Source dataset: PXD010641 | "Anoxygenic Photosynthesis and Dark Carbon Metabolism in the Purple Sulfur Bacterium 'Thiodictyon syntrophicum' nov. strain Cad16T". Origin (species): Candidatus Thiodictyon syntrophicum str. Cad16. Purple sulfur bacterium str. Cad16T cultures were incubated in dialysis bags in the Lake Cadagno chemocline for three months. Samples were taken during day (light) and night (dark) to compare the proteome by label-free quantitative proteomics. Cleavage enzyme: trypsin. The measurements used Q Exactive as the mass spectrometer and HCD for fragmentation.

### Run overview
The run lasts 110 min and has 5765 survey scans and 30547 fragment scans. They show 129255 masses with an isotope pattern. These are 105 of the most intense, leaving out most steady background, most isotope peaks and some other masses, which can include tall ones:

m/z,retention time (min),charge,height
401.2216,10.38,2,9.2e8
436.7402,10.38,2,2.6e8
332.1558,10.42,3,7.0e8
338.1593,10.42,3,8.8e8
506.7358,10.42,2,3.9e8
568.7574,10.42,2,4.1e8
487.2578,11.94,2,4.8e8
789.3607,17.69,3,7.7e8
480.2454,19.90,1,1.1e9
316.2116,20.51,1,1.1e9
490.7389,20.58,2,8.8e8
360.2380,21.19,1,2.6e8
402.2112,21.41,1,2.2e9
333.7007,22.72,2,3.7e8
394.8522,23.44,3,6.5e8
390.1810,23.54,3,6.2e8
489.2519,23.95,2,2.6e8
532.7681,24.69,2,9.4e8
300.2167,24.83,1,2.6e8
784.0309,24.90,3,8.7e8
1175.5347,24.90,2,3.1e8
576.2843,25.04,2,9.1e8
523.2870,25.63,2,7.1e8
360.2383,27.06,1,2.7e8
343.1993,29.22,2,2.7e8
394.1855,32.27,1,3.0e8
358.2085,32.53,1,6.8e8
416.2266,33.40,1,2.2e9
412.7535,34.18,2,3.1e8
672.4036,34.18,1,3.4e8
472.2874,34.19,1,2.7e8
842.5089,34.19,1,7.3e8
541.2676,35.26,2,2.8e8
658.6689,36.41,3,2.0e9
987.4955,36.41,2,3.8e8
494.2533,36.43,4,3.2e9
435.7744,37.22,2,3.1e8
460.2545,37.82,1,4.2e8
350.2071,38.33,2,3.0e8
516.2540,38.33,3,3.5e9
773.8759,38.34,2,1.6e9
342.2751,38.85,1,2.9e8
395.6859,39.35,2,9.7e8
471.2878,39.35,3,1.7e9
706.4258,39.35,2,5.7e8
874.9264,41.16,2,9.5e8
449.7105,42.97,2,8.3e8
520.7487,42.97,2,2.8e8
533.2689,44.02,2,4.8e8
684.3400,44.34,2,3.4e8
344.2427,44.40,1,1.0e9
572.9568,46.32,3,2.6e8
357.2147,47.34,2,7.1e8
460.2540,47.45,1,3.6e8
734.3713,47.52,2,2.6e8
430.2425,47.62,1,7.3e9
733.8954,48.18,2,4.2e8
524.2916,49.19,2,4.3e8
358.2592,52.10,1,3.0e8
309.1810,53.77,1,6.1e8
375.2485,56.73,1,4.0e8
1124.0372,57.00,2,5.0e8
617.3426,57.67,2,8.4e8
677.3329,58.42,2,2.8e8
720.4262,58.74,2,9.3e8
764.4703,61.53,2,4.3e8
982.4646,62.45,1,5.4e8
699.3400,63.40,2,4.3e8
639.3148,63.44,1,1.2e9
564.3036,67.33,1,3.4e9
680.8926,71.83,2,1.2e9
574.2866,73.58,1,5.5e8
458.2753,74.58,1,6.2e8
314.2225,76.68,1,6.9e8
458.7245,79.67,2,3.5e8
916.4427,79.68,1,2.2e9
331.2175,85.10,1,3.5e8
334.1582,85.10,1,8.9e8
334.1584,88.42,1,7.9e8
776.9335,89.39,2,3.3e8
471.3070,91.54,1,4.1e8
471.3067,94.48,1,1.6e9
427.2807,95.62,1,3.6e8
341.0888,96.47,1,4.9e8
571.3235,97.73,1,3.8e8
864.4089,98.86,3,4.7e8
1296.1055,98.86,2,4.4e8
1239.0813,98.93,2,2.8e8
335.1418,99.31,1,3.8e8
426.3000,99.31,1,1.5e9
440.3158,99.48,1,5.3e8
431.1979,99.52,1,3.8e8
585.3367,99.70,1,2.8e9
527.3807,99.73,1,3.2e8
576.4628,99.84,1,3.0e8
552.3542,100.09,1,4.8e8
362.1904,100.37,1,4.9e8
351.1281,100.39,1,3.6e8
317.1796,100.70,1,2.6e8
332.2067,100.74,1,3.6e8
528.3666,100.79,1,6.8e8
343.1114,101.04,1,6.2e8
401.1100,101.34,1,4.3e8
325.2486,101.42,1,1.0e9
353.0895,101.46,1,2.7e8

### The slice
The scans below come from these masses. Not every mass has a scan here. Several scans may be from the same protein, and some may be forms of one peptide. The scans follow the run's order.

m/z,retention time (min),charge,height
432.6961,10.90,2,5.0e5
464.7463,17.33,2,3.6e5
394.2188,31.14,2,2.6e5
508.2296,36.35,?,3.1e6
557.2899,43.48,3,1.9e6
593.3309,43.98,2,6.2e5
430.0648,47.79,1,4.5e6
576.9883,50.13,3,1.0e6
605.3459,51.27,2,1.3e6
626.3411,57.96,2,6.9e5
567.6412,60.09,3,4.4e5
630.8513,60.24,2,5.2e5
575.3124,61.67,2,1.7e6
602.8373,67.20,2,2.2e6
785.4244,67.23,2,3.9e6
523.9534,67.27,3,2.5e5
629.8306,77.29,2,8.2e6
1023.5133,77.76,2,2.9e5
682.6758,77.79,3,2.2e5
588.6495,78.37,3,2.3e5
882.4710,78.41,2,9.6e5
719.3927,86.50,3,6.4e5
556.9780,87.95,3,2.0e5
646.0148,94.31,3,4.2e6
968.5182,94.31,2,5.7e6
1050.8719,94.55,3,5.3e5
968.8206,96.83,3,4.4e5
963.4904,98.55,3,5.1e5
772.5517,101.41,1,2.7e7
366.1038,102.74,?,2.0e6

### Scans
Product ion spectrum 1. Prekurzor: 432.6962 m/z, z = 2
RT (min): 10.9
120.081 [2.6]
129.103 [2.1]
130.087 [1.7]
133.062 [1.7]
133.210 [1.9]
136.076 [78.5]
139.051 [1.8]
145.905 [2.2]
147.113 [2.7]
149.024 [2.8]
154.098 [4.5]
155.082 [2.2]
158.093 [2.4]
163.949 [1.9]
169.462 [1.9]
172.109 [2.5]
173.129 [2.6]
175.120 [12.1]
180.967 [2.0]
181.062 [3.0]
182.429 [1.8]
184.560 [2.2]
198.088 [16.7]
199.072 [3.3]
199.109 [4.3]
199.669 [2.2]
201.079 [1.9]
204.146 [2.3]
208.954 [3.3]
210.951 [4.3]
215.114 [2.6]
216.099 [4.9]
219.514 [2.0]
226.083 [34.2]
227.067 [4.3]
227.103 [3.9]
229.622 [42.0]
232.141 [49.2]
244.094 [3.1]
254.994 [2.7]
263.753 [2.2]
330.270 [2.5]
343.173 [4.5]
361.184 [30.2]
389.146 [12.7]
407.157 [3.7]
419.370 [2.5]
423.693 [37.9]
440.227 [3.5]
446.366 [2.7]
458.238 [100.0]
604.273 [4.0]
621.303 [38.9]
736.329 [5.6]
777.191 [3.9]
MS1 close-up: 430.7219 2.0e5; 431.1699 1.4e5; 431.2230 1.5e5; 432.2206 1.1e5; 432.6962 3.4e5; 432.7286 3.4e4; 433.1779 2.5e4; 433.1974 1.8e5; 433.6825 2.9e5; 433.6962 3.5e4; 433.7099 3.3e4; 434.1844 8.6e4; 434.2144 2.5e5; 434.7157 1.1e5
Interpretation: QDYPEGR [0.99]
From: Lactoylglutathione lyase (THSYN_16780, A0A2K8UA33, Candidatus Thiodictyon)
What each peak is: 175.120 [y1]; 232.141 [y2]; 361.184 [y3]; 458.238 [y4]; 229.622 [y4++]; 621.303 [y5]; 736.329 [y6]; 244.094 [b2]; 407.157 [b3]; 158.093 [y1-NH3]; 215.114 [y2-NH3]; 343.173 [y3-H2O]; 440.227 [y4-H2O]; 604.273 [y5-NH3]; 226.083 [b2-H2O]; 227.067 [b2-NH3]; 389.146 [b3-H2O]; 216.099 [a2]; 423.693 [precursor-H2O++]; 199.109 [PE-CO internal]; 227.103 [PE internal]; 136.076 [imm(Y)]

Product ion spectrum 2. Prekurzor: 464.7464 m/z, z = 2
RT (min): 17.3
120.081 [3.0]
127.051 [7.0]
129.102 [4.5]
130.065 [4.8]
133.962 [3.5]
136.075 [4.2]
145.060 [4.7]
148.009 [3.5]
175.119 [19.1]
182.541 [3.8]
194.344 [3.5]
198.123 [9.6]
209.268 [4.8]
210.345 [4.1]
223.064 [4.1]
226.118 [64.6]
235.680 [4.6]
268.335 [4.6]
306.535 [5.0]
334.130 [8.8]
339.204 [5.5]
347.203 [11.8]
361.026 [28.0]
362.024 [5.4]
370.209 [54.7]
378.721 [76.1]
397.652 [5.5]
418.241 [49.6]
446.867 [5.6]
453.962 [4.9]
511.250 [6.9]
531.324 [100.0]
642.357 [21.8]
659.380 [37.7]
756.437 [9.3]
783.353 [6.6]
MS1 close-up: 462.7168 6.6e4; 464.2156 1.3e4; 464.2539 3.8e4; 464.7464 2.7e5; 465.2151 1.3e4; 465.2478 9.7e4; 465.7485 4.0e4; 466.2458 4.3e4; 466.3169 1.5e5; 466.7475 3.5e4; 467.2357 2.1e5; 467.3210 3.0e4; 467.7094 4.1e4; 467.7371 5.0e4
Interpretation: GDPQLAATR [0.99]
From: Two-component system response regulator (THSYN_20745, A0A2K8UDG7, Candidatus Thiodictyon)
What each peak is: 175.119 [y1]; 347.203 [y3]; 418.241 [y4]; 531.324 [y5]; 659.380 [y6]; 756.437 [y7]; 378.721 [y7++]; 511.250 [b5]; 642.357 [y6-NH3]; 370.209 [y7-NH3++]; 145.060 [a2]; 198.123 [PQ-CO internal]; 226.118 [PQ internal]; 339.204 [PQL internal]

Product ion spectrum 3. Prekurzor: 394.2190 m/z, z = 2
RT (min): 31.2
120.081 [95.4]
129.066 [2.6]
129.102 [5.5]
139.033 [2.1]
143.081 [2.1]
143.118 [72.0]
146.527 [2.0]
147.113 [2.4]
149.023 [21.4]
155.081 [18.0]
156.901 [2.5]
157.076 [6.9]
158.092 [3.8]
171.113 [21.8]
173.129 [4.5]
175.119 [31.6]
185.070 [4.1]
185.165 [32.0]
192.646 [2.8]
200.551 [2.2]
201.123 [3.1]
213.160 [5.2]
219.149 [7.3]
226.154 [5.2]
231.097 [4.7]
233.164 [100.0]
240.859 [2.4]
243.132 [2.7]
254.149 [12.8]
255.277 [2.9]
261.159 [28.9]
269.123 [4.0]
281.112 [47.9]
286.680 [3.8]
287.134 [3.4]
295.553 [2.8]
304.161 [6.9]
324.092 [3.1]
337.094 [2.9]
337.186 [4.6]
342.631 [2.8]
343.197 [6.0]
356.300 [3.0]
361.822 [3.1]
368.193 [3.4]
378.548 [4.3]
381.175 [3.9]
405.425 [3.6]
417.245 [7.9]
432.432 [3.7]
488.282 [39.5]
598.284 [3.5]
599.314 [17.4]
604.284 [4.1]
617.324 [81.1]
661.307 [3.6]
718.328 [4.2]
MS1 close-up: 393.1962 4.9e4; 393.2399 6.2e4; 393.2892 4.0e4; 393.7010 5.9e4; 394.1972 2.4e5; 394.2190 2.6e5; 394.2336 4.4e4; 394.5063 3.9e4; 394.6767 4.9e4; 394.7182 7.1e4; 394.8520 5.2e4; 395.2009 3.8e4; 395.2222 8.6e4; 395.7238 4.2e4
Interpretation: GLEALER [0.90]
From: C-type cytochrome biogenesis protein CcmI (THSYN_22425, A0A2K8UCX1, Candidatus Thiodictyon)
What each peak is: 175.119 [y1]; 304.161 [y2]; 417.245 [y3]; 488.282 [y4]; 617.324 [y5]; 171.113 [b2]; 158.092 [y1-NH3]; 287.134 [y2-NH3]; 599.314 [y5-H2O]; 143.118 [a2]

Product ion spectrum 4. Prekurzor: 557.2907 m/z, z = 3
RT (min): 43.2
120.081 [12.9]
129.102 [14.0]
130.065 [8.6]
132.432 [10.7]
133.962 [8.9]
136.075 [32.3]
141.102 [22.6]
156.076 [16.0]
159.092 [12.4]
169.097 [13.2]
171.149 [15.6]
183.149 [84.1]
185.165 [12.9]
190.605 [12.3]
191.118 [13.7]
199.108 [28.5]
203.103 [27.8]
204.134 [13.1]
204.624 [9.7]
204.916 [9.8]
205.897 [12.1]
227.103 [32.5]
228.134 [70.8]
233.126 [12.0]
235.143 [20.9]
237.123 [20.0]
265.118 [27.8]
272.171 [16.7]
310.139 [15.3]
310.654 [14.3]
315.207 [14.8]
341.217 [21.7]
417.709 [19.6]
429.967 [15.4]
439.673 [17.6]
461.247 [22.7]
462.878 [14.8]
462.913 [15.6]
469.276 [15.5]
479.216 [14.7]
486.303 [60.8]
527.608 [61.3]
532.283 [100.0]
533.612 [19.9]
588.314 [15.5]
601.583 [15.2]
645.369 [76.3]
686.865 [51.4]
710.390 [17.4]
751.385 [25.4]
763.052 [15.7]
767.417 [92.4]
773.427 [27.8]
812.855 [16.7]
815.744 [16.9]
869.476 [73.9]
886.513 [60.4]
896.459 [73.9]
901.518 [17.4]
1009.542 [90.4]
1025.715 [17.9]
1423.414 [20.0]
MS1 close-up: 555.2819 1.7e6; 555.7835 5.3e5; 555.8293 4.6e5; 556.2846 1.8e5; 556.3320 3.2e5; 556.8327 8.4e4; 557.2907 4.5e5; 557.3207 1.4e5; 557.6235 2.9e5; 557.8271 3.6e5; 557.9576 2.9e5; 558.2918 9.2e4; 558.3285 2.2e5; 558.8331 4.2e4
Interpretation: no confident match

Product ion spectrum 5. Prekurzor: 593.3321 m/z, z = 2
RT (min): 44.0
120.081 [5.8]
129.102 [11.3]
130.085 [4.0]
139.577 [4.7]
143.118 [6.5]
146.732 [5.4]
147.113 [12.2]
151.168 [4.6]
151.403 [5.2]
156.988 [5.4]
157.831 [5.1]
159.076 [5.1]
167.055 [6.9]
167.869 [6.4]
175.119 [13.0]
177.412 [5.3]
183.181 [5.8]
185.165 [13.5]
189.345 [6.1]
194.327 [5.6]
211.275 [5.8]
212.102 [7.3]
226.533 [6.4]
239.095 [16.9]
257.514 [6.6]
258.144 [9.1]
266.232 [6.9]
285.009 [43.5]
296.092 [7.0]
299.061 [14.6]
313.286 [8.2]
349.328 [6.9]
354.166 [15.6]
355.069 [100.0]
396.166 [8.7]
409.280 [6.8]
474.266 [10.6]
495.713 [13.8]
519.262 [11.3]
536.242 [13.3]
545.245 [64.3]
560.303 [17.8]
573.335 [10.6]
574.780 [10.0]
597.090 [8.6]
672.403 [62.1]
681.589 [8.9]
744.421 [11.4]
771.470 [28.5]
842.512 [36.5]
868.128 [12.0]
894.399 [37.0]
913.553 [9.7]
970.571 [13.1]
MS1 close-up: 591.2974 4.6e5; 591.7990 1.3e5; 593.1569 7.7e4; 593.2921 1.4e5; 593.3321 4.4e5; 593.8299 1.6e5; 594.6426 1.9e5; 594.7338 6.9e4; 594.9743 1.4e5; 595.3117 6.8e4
Interpretation: ASGGAAVVVAIDR [0.99]
From: C-type cytochrome biogenesis protein CcmI (THSYN_22425, A0A2K8UCX1, Candidatus Thiodictyon)
What each peak is: 175.119 [y1]; 474.266 [y4]; 573.335 [y5]; 672.403 [y6]; 771.470 [y7]; 842.512 [y8]; 913.553 [y9]; 970.571 [y10]; 159.076 [b2]

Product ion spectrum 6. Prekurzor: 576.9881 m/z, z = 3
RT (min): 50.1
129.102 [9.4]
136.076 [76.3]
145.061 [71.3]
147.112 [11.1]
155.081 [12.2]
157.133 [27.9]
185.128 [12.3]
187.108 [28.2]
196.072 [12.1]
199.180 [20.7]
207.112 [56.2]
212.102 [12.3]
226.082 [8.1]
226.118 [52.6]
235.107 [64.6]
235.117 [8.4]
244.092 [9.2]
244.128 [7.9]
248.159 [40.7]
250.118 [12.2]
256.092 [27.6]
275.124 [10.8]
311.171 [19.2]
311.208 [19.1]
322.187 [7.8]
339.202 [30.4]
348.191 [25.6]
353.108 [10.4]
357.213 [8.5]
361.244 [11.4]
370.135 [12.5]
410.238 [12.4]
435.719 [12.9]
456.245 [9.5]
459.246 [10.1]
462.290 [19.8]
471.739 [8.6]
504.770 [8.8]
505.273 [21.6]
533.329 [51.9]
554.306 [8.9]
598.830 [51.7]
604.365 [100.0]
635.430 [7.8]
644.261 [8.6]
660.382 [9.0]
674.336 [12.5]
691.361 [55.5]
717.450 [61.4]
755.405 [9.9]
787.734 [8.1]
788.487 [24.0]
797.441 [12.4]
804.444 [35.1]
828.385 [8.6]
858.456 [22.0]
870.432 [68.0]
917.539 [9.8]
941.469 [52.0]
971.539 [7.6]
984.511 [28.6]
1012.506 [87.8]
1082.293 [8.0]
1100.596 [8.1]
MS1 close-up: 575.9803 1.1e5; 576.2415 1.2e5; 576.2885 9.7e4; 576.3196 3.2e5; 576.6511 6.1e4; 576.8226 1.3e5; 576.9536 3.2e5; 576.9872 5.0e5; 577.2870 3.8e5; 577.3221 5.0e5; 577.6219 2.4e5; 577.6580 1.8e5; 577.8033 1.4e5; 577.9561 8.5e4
Interpretation: LLREGADDAAIAATITK [0.99]
From: Gluconolactonase (THSYN_03465, A0A2K8U4Z0, Candidatus Thiodictyon)
What each peak is: 147.112 [y1]; 248.159 [y2]; 361.244 [y3]; 462.290 [y4]; 533.329 [y5]; 604.365 [y6]; 717.450 [y7]; 788.487 [y8]; 755.405 [b7]; 870.432 [b8]; 435.719 [b8++]; 941.469 [b9]; 1012.506 [b10]; 129.102 [y1-H2O]; 199.180 [a2]; 984.511 [a10]; 226.118 [AAT-H2O internal]; 244.092 [GAD internal]; 244.128 [AAT internal]; 357.213 [IAAT internal]

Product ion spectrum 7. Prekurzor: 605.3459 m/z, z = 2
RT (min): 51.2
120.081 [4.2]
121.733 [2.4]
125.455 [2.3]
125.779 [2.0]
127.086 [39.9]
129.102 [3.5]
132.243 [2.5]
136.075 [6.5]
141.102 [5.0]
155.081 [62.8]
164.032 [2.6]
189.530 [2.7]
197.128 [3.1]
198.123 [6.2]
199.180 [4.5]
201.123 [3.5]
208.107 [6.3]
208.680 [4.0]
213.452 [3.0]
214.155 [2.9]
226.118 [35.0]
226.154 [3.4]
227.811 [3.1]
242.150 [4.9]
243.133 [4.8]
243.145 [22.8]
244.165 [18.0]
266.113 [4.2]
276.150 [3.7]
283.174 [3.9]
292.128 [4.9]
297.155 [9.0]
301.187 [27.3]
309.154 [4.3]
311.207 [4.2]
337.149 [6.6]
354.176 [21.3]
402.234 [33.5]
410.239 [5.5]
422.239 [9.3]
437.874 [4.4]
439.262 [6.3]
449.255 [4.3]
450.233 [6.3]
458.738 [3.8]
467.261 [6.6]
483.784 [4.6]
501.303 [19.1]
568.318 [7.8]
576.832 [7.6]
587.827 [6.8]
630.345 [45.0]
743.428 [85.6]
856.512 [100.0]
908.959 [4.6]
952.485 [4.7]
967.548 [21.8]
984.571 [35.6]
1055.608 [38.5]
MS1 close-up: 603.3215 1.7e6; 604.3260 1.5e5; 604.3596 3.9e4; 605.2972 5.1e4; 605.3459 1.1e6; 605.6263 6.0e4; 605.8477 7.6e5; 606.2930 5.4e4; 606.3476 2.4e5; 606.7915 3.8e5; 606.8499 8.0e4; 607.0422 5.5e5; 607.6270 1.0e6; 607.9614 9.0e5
Interpretation: GPAQLIEVTGPK [0.99]
From: Gluconolactonase (THSYN_03465, A0A2K8U4Z0, Candidatus Thiodictyon)
What each peak is: 244.165 [y2]; 301.187 [y3]; 402.234 [y4]; 501.303 [y5]; 630.345 [y6]; 743.428 [y7]; 856.512 [y8]; 984.571 [y9]; 1055.608 [y10]; 576.832 [y11++]; 155.081 [b2]; 226.118 [b3]; 354.176 [b4]; 467.261 [b5]; 129.102 [y1-H2O]; 226.154 [y2-H2O]; 283.174 [y3-H2O]; 967.548 [y9-NH3]; 483.784 [y9-H2O++]; 568.318 [y11-NH3++]; 208.107 [b3-H2O]; 337.149 [b4-NH3]; 450.233 [b5-NH3]; 127.086 [a2]; 198.123 [a3]; 439.262 [a5]; 201.123 [VT internal]; 214.155 [QL-CO internal]; 242.150 [QL internal]; 243.133 [IE internal]; 297.155 [PAQ internal]; 410.239 [PAQL internal]

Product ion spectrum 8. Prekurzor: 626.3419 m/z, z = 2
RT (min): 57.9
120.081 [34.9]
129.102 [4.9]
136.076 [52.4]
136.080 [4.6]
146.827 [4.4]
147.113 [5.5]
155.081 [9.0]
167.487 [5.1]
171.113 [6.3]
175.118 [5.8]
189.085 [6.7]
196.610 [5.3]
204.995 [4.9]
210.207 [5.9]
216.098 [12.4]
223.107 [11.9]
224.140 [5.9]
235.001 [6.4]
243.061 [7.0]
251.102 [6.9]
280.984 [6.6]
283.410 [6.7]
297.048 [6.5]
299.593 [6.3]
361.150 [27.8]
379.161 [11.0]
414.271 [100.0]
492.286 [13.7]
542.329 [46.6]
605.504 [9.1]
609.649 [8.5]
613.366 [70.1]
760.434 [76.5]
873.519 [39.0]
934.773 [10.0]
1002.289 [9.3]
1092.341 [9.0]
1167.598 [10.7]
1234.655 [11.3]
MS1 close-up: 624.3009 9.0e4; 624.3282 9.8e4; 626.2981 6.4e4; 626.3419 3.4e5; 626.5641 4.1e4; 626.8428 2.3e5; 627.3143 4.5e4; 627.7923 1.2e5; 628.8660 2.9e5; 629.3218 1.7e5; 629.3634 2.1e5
Interpretation: YSQLFAGAPGIK [0.99]
From: Aminotransferase (THSYN_28705, A0A2K8UG35, Candidatus Thiodictyon)
What each peak is: 147.113 [y1]; 414.271 [y4]; 542.329 [y6]; 613.366 [y7]; 760.434 [y8]; 873.519 [y9]; 251.102 [b2]; 379.161 [b3]; 129.102 [y1-H2O]; 361.150 [b3-H2O]; 223.107 [a2]; 155.081 [PG internal]; 171.113 [GI internal]; 216.098 [SQ internal]; 120.081 [imm(F)]; 136.076 [imm(Y)]

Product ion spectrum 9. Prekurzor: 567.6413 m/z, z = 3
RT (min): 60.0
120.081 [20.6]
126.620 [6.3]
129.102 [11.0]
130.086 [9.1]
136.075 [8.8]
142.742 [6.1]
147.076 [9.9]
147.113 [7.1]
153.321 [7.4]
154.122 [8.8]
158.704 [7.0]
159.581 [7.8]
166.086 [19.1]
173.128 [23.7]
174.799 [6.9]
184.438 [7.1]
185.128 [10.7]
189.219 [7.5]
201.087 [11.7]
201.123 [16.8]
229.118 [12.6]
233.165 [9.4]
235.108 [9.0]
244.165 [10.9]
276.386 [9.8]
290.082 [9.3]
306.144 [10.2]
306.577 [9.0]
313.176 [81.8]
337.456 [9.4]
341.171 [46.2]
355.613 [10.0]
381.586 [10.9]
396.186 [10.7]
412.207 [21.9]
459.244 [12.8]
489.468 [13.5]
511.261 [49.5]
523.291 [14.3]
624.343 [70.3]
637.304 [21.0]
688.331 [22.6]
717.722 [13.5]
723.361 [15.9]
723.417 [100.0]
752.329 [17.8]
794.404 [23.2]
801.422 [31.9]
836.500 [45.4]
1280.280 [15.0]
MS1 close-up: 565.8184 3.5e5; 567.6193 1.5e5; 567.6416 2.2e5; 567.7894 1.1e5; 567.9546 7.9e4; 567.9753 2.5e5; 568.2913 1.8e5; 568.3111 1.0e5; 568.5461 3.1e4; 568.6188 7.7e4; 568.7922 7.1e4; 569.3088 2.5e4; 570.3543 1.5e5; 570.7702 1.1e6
Interpretation: AARPDLVILDVM[Oxidation]M[Oxidation]PK [0.99]
From: Two-component system response regulator (THSYN_20745, A0A2K8UDG7, Candidatus Thiodictyon)
What each peak is: 147.113 [y1]; 244.165 [y2]; 637.304 [y5]; 752.329 [y6]; 511.261 [b5]; 624.343 [b6]; 723.417 [b7]; 836.500 [b8]; 129.102 [y1-H2O]; 130.086 [y1-NH3]; 688.331 [y6-CH4SO]

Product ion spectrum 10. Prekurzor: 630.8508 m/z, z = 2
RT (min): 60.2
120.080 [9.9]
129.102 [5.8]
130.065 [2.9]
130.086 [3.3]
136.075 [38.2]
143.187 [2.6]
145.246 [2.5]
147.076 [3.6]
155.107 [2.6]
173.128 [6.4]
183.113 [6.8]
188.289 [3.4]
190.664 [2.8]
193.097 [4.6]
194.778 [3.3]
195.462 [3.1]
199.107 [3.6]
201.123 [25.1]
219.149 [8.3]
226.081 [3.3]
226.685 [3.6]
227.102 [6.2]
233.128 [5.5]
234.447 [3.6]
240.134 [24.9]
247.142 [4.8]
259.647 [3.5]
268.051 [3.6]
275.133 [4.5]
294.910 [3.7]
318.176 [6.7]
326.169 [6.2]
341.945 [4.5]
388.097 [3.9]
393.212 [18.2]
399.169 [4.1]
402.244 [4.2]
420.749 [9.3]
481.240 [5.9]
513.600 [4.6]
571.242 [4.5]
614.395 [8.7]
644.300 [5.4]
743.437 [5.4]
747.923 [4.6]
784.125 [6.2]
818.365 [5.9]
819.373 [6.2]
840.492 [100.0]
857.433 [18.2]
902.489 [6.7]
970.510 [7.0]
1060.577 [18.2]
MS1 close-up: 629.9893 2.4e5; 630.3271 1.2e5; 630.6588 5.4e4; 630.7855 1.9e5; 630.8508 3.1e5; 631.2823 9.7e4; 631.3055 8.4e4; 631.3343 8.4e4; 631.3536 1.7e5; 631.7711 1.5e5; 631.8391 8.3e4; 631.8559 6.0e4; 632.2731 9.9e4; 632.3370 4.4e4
Interpretation: LSGYPEVLVGAR [0.90]
From: C-type cytochrome biogenesis protein CcmI (THSYN_22425, A0A2K8UCX1, Candidatus Thiodictyon)
What each peak is: 402.244 [y4]; 614.395 [y6]; 743.437 [y7]; 840.492 [y8]; 420.749 [y8++]; 1060.577 [y10]; 201.123 [b2]; 183.113 [b2-H2O]; 240.134 [b3-H2O]; 173.128 [a2]; 199.107 [PE-CO internal]; 227.102 [PE internal]; 326.169 [PEV internal]; 136.075 [imm(Y)]
Likely interfering peptide: ITLREEDLVSSYYGGGK (3+), giving 318.176 [y4]; 481.240 [y5]; 644.300 [y6]; 818.365 [y8]; 857.433 [b7]

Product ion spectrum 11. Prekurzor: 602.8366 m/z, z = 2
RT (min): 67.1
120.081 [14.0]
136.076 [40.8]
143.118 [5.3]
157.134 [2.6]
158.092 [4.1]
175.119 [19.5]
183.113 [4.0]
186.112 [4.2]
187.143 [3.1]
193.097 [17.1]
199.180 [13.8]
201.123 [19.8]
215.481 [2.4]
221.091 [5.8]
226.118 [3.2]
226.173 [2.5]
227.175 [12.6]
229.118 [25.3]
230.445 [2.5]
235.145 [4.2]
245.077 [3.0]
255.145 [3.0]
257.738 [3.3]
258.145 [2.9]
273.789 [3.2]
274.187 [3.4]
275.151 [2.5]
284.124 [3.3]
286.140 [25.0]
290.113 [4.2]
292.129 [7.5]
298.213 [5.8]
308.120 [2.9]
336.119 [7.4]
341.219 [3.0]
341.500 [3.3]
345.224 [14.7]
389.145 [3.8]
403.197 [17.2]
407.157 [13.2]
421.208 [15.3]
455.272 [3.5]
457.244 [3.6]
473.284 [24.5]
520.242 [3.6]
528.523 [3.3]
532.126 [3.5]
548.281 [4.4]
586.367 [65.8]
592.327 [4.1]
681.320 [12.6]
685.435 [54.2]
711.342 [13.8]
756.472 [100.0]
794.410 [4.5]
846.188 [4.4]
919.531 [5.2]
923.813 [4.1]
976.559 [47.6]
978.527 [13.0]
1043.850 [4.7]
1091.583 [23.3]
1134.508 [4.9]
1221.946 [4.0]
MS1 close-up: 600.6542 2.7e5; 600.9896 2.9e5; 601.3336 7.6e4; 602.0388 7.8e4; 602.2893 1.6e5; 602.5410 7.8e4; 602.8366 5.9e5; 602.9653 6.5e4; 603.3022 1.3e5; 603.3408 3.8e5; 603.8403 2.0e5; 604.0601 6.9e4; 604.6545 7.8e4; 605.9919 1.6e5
Interpretation: LDGYAVLQAVR [0.99]
From: Two-component system response regulator (THSYN_20745, A0A2K8UDG7, Candidatus Thiodictyon)
What each peak is: 175.119 [y1]; 274.187 [y2]; 345.224 [y3]; 473.284 [y4]; 586.367 [y5]; 685.435 [y6]; 756.472 [y7]; 919.531 [y8]; 976.559 [y9]; 1091.583 [y10]; 229.118 [b2]; 286.140 [b3]; 520.242 [b5]; 158.092 [y1-NH3]; 455.272 [y4-H2O]; 201.123 [a2]; 258.145 [a3]; 193.097 [GY-CO internal]; 221.091 [GY internal]; 292.129 [GYA internal]; 336.119 [DGY internal]; 341.219 [VLQ internal]; 407.157 [DGYA internal]; 136.076 [imm(Y)]

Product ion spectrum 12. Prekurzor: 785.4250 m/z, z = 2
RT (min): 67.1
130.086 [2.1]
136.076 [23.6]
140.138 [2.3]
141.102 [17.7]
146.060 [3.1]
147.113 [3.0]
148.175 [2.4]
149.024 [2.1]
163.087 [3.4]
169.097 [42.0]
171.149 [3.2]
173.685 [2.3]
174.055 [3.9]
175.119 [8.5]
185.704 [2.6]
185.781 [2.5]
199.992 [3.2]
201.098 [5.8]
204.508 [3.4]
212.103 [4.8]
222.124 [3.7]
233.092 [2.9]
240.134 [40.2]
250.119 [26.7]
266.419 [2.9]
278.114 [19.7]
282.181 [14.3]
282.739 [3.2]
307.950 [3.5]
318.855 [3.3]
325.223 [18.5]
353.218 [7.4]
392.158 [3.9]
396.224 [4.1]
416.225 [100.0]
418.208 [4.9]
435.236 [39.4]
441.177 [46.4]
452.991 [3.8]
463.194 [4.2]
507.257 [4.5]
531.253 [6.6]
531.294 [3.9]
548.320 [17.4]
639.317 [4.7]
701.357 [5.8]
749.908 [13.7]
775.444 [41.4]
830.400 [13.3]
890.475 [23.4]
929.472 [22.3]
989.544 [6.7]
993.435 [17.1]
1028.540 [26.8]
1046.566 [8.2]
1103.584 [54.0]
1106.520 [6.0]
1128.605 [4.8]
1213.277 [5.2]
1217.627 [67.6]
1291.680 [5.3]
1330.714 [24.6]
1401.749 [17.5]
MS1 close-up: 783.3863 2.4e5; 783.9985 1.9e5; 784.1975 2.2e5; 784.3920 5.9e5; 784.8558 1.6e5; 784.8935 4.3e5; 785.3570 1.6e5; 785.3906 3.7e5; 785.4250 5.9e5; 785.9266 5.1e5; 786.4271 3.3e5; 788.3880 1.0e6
Interpretation: APALNGGVDGGLLPYR [0.99]
From: Gluconolactonase (THSYN_03465, A0A2K8U4Z0, Candidatus Thiodictyon)
What each peak is: 175.119 [y1]; 435.236 [y3]; 548.320 [y4]; 775.444 [y7]; 890.475 [y8]; 989.544 [y9]; 1046.566 [y10]; 1103.584 [y11]; 1217.627 [y12]; 1330.714 [y13]; 1401.749 [y14]; 749.908 [y15++]; 169.097 [b2]; 240.134 [b3]; 353.218 [b4]; 418.208 [y3-NH3]; 531.294 [y4-NH3]; 222.124 [b3-H2O]; 507.257 [b6-NH3]; 141.102 [a2]; 325.223 [a4]; 282.181 [PAL internal]; 396.224 [PALN internal]; 136.076 [imm(Y)]

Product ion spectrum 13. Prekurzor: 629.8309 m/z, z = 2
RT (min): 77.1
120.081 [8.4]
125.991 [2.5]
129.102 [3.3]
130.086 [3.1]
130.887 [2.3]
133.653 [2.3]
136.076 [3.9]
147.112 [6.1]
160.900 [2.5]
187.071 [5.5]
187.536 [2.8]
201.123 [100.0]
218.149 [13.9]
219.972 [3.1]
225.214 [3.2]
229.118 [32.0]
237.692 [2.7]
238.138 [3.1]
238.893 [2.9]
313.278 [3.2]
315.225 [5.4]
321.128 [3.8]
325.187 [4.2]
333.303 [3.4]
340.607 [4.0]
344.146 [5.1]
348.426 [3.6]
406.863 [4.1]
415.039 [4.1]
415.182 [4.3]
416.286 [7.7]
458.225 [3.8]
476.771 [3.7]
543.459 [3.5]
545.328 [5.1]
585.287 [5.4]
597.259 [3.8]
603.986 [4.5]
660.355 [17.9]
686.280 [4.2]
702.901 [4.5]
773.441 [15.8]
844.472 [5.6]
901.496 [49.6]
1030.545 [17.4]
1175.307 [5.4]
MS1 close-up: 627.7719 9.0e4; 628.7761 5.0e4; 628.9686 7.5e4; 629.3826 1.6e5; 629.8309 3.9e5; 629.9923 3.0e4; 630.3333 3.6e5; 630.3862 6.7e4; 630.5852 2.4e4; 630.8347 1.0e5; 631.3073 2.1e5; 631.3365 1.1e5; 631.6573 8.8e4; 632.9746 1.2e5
Interpretation: DLEGAIDEVVAK [0.99]
From: Ferredoxin (THSYN_07235, A0A2K8U594, Candidatus Thiodictyon)
What each peak is: 147.112 [y1]; 218.149 [y2]; 416.286 [y4]; 545.328 [y5]; 660.355 [y6]; 773.441 [y7]; 844.472 [y8]; 901.496 [y9]; 1030.545 [y10]; 229.118 [b2]; 415.182 [b4]; 129.102 [y1-H2O]; 130.086 [y1-NH3]; 201.123 [a2]; 187.071 [EG internal]; 344.146 [DEV internal]

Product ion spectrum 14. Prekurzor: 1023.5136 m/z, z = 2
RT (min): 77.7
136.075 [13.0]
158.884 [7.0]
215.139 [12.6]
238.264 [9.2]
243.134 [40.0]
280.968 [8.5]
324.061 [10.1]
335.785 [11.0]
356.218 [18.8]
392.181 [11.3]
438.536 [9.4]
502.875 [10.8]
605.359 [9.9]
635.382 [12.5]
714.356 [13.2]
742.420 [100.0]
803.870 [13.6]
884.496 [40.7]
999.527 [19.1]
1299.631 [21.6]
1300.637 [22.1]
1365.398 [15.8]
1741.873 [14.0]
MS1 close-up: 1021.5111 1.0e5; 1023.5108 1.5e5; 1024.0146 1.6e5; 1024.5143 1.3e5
Interpretation: ELLYDLGGDADAAPGGVAVSR [0.90]
From: C-type cytochrome biogenesis protein CcmI (THSYN_22425, A0A2K8UCX1, Candidatus Thiodictyon)
What each peak is: 742.420 [y8]; 884.496 [y10]; 999.527 [y11]; 1299.631 [y15]; 243.134 [b2]; 356.218 [b3]; 215.139 [a2]; 392.181 [LYD internal]; 136.075 [imm(Y)]; 1300.637 [y15 M+1]

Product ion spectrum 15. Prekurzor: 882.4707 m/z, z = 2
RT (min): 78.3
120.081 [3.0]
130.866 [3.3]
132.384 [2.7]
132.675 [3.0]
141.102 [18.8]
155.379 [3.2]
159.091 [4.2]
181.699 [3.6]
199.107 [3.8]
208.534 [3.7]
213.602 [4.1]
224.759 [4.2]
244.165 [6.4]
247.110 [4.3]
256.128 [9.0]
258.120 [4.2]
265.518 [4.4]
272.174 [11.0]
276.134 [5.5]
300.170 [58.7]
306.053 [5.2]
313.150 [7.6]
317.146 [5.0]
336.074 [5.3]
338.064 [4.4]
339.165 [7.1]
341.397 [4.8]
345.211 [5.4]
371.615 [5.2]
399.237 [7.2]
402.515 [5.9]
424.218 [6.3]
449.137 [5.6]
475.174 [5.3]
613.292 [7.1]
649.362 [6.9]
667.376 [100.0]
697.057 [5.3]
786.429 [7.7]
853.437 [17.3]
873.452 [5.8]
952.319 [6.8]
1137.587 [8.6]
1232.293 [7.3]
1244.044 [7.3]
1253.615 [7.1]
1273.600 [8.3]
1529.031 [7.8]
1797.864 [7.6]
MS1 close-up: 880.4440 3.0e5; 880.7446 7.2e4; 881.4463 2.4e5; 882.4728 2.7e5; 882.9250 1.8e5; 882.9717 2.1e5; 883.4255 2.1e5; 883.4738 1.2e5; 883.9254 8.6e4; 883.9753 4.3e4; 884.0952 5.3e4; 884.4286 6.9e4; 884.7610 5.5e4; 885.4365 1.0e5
Interpretation: LWVLDNGLGEPPQTPK [0.90]
From: Gluconolactonase (THSYN_03465, A0A2K8U4Z0, Candidatus Thiodictyon)
What each peak is: 244.165 [y2]; 345.211 [y3]; 667.376 [y6]; 853.437 [y8]; 1137.587 [y11]; 300.170 [b2]; 399.237 [b3]; 649.362 [y6-H2O]; 272.174 [a2]; 199.107 [TP internal]; 424.218 [PPQT internal]; 159.091 [imm(W)]

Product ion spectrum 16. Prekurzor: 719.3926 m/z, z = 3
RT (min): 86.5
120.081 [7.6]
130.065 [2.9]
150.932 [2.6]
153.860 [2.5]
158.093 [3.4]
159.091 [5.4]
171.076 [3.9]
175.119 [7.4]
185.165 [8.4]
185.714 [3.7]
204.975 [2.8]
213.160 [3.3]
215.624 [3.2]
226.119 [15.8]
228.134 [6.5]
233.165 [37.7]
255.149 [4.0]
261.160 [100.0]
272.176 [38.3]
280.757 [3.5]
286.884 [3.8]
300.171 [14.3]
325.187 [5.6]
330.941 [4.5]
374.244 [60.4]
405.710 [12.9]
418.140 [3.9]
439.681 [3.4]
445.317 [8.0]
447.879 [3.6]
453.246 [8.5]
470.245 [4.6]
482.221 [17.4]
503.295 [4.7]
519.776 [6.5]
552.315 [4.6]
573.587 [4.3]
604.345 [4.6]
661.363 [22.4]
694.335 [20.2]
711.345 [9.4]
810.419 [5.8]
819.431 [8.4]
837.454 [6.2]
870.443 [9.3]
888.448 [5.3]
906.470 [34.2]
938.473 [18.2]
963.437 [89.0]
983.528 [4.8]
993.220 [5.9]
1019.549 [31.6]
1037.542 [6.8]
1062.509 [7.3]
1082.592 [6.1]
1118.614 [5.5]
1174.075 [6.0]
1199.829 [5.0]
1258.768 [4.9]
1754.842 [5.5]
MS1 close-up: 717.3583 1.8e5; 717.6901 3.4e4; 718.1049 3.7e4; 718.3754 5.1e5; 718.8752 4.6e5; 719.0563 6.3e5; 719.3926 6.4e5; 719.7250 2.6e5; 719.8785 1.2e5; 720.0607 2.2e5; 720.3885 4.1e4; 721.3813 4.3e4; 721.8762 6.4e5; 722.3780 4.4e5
Interpretation: no confident match

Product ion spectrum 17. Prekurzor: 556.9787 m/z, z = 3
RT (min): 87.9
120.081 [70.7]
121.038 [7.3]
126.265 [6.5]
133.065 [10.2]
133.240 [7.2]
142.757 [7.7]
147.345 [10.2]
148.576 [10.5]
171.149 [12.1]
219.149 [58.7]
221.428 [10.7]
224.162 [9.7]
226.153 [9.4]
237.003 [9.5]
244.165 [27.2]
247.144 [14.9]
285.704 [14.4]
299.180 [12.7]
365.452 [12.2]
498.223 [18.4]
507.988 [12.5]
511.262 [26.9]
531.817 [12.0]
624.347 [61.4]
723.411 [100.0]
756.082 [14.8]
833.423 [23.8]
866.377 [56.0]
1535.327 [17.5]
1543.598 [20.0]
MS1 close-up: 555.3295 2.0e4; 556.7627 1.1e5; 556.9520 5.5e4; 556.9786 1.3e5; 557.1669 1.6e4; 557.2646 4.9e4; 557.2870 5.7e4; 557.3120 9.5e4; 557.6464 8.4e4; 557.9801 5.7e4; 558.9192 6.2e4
Against scan 9, the neutral mass is about 31.99 Da lighter. Recurring here: that scan's b5, b6, b7 and y2.
Interpretation: AARPDLVILDVMMPK [0.90]
From: Two-component system response regulator (THSYN_20745, A0A2K8UDG7, Candidatus Thiodictyon)
What each peak is: 244.165 [y2]; 833.423 [y7]; 299.180 [b3]; 511.262 [b5]; 624.347 [b6]; 723.411 [b7]; 226.153 [y2-H2O]

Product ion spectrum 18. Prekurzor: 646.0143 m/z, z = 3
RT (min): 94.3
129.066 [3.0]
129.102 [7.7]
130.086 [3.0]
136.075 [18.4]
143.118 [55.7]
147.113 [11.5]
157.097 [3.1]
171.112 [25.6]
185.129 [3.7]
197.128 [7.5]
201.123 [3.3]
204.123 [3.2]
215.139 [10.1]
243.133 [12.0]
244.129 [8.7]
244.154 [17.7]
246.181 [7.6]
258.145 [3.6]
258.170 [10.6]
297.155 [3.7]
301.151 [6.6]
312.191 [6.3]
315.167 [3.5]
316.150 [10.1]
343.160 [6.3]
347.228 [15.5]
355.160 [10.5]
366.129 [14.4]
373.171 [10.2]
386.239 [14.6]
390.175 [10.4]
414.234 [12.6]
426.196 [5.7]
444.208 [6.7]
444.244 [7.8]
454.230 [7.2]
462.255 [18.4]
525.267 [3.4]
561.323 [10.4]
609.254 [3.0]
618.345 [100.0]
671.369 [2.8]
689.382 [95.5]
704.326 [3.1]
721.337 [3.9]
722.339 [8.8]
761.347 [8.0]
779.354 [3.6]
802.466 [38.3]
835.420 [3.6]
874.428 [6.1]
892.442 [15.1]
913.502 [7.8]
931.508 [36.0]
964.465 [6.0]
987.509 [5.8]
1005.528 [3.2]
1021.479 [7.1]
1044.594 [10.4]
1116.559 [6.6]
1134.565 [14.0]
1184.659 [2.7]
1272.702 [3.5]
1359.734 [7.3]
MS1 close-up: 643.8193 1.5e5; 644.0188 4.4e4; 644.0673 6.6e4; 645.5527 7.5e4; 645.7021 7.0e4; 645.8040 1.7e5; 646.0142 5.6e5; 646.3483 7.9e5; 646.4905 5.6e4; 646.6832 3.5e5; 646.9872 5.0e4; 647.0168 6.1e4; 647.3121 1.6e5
Interpretation: GISGVYSDLLEIAGVDTVK [0.99]
From: Ferredoxin (THSYN_07235, A0A2K8U594, Candidatus Thiodictyon)
What each peak is: 147.113 [y1]; 246.181 [y2]; 347.228 [y3]; 462.255 [y4]; 561.323 [y5]; 618.345 [y6]; 689.382 [y7]; 802.466 [y8]; 931.508 [y9]; 1044.594 [y10]; 1272.702 [y12]; 1359.734 [y13]; 171.112 [b2]; 258.145 [b3]; 315.167 [b4]; 414.234 [b5]; 779.354 [b8]; 892.442 [b9]; 1005.528 [b10]; 1134.565 [b11]; 129.102 [y1-H2O]; 130.086 [y1-NH3]; 444.244 [y4-H2O]; 671.369 [y7-H2O]; 913.502 [y9-H2O]; 297.155 [b4-H2O]; 761.347 [b8-H2O]; 874.428 [b9-H2O]; 987.509 [b10-H2O]; 1116.559 [b11-H2O]; 143.118 [a2]; 386.239 [a5]; 129.066 [AG internal]; 157.097 [GV internal]; 185.129 [IA internal]; 201.123 [IS internal]; 215.139 [LE-CO internal]; 243.133 [LE internal]; 244.129 [SGV internal]; 316.150 [SDL internal]; 343.160 [AGVD internal]; 366.129 [YSD internal]; 373.171 [GVDT internal]; 136.075 [imm(Y)]

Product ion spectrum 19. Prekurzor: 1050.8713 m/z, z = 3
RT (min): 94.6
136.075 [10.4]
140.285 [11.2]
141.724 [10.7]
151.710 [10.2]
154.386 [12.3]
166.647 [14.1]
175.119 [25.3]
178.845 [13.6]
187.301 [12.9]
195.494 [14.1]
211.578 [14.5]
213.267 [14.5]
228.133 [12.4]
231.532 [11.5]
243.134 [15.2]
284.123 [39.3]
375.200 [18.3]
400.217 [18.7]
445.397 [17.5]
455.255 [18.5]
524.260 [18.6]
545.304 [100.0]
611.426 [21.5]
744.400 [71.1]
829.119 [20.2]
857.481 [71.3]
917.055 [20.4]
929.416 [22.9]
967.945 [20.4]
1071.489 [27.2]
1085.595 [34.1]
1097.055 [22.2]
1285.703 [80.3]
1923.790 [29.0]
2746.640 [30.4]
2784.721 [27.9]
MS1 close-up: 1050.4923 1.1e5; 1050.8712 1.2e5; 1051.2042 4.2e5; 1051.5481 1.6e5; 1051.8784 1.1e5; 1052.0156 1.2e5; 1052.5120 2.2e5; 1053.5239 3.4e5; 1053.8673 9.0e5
Interpretation: IEAAGAETGEAAPADLQAAQSLEVLAQGLAER [0.90]
From: C-type cytochrome biogenesis protein CcmI (THSYN_22425, A0A2K8UCX1, Candidatus Thiodictyon)
What each peak is: 175.119 [y1]; 375.200 [y3]; 545.304 [y5]; 744.400 [y7]; 857.481 [y8]; 1085.595 [y10]; 1285.703 [y12]; 243.134 [b2]; 929.416 [b10]; 1071.489 [b12]; 284.123 [PAD internal]; 400.217 [AQSL internal]

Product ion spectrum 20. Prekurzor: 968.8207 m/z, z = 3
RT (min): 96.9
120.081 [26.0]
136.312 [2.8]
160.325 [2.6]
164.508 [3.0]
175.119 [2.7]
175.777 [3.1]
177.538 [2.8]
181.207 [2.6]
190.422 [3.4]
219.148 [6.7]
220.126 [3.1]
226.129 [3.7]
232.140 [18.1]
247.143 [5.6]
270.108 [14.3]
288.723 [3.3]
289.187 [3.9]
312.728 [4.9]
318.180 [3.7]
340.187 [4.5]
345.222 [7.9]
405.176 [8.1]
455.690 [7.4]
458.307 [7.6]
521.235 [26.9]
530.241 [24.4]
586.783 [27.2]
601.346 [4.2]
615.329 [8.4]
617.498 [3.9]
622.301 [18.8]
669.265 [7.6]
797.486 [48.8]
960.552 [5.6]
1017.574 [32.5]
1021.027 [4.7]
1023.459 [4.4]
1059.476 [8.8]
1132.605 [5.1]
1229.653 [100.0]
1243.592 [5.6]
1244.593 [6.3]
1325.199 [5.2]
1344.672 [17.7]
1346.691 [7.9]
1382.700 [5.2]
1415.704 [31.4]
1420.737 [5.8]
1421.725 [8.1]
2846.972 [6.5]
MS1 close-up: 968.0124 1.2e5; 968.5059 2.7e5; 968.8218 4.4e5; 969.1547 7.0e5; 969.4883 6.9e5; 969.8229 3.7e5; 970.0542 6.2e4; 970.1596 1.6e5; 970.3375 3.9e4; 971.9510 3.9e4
Interpretation: EAGPM[Oxidation]NAGTTIIAFVADPDGYPIELIGR [0.90]
From: Lactoylglutathione lyase (THSYN_16780, A0A2K8UA33, Candidatus Thiodictyon)
What each peak is: 175.119 [y1]; 232.140 [y2]; 345.222 [y3]; 458.307 [y4]; 797.486 [y7]; 960.552 [y8]; 1017.574 [y9]; 1132.605 [y10]; 1229.653 [y11]; 615.329 [y11++]; 1344.672 [y12]; 1415.704 [y13]; 1059.476 [b11]; 1243.592 [b13]; 669.265 [b7-H2O]; 219.148 [FV-CO internal]; 247.143 [FV internal]; 270.108 [PDG internal]; 318.180 [AFV internal]; 340.187 [PIE internal]; 120.081 [imm(F)]; 1244.593 [b13 M+1]

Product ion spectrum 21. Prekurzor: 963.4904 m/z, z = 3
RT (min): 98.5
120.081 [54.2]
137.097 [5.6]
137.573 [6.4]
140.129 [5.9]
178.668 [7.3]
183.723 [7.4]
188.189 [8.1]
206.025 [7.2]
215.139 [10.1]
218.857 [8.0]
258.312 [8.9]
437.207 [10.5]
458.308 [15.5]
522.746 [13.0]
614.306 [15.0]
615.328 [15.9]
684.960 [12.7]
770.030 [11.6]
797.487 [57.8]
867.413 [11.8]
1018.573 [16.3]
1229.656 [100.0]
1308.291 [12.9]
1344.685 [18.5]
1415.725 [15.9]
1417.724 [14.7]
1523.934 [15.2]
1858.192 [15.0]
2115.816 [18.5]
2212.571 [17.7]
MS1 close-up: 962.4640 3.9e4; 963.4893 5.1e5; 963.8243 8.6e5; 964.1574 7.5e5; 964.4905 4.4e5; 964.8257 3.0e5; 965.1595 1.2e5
Against scan 20, the neutral mass is about 15.99 Da lighter. The peaks in common include scan 20's y4, y7, y11, y11++, y12 and y13.
Interpretation: EAGPMNAGTTIIAFVADPDGYPIELIGR [0.60]
From: Lactoylglutathione lyase (THSYN_16780, A0A2K8UA33, Candidatus Thiodictyon), if the peptide is right
What each peak is: 458.308 [y4]; 797.487 [y7]; 1229.656 [y11]; 615.328 [y11++]; 1344.685 [y12]; 1415.725 [y13]; 215.139 [TI internal]; 120.081 [imm(F)]

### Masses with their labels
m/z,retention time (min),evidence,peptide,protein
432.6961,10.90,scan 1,QDYPEGR,Lactoylglutathione lyase (A0A2K8UA33)
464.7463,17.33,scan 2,GDPQLAATR,Two-component system response regulator (A0A2K8UDG7)
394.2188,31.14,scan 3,GLEALER,C-type cytochrome biogenesis protein CcmI (A0A2K8UCX1)
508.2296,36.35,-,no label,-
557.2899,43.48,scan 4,no label,-
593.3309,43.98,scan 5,ASGGAAVVVAIDR,C-type cytochrome biogenesis protein CcmI (A0A2K8UCX1)
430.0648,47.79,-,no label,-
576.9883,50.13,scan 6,LLREGADDAAIAATITK,Gluconolactonase (A0A2K8U4Z0)
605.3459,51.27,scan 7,GPAQLIEVTGPK,Gluconolactonase (A0A2K8U4Z0)
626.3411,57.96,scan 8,YSQLFAGAPGIK,Aminotransferase (A0A2K8UG35)
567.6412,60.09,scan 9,AARPDLVILDVM[Oxidation]M[Oxidation]PK,Two-component system response regulator (A0A2K8UDG7)
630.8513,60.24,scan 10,LSGYPEVLVGAR,C-type cytochrome biogenesis protein CcmI (A0A2K8UCX1)
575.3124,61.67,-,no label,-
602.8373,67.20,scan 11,LDGYAVLQAVR,Two-component system response regulator (A0A2K8UDG7)
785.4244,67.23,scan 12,APALNGGVDGGLLPYR,Gluconolactonase (A0A2K8U4Z0)
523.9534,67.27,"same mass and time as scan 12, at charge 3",APALNGGVDGGLLPYR,Gluconolactonase (A0A2K8U4Z0)
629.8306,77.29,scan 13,DLEGAIDEVVAK,Ferredoxin (A0A2K8U594)
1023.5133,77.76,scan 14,ELLYDLGGDADAAPGGVAVSR,C-type cytochrome biogenesis protein CcmI (A0A2K8UCX1)
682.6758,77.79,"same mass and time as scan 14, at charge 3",ELLYDLGGDADAAPGGVAVSR,C-type cytochrome biogenesis protein CcmI (A0A2K8UCX1)
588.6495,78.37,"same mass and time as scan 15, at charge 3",LWVLDNGLGEPPQTPK,Gluconolactonase (A0A2K8U4Z0)
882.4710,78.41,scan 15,LWVLDNGLGEPPQTPK,Gluconolactonase (A0A2K8U4Z0)
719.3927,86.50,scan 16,no label,-
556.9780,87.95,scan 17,AARPDLVILDVMMPK,Two-component system response regulator (A0A2K8UDG7)
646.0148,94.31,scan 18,GISGVYSDLLEIAGVDTVK,Ferredoxin (A0A2K8U594)
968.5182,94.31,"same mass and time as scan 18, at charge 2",GISGVYSDLLEIAGVDTVK,Ferredoxin (A0A2K8U594)
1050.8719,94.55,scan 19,IEAAGAETGEAAPADLQAAQSLEVLAQGLAER,C-type cytochrome biogenesis protein CcmI (A0A2K8UCX1)
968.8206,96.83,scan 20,EAGPM[Oxidation]NAGTTIIAFVADPDGYPIELIGR,Lactoylglutathione lyase (A0A2K8UA33)
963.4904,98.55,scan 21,EAGPMNAGTTIIAFVADPDGYPIELIGR (uncertain),"Lactoylglutathione lyase (A0A2K8UA33), if the peptide is right"
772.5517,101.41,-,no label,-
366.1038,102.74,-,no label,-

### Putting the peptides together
- Scans 1 and 20: 2 peptides of Lactoylglutathione lyase (THSYN_16780, A0A2K8UA33, Candidatus Thiodictyon). These scans cover residues 32-38 and 99-126 of its 128 residues. Scan 21 may belong here too.
- Scans 2, 9, 11 and 17: 3 peptides of Two-component system response regulator (THSYN_20745, A0A2K8UDG7, Candidatus Thiodictyon). These scans cover residues 44-78 of its 131 residues.
- Scans 3, 5, 10, 14 and 19: 5 peptides of C-type cytochrome biogenesis protein CcmI (THSYN_22425, A0A2K8UCX1, Candidatus Thiodictyon). These scans cover residues 74-94, 132-163, 190-196, 393-404 and 427-439 of its 442 residues.
- Scans 6, 7, 12 and 15: 4 peptides of Gluconolactonase (THSYN_03465, A0A2K8U4Z0, Candidatus Thiodictyon). These scans cover residues 62-73, 108-123, 254-270 and 340-355 of its 366 residues.
- Scans 13 and 18: 2 peptides of Ferredoxin (THSYN_07235, A0A2K8U594, Candidatus Thiodictyon). These scans cover residues 7-18 and 68-86 of its 135 residues.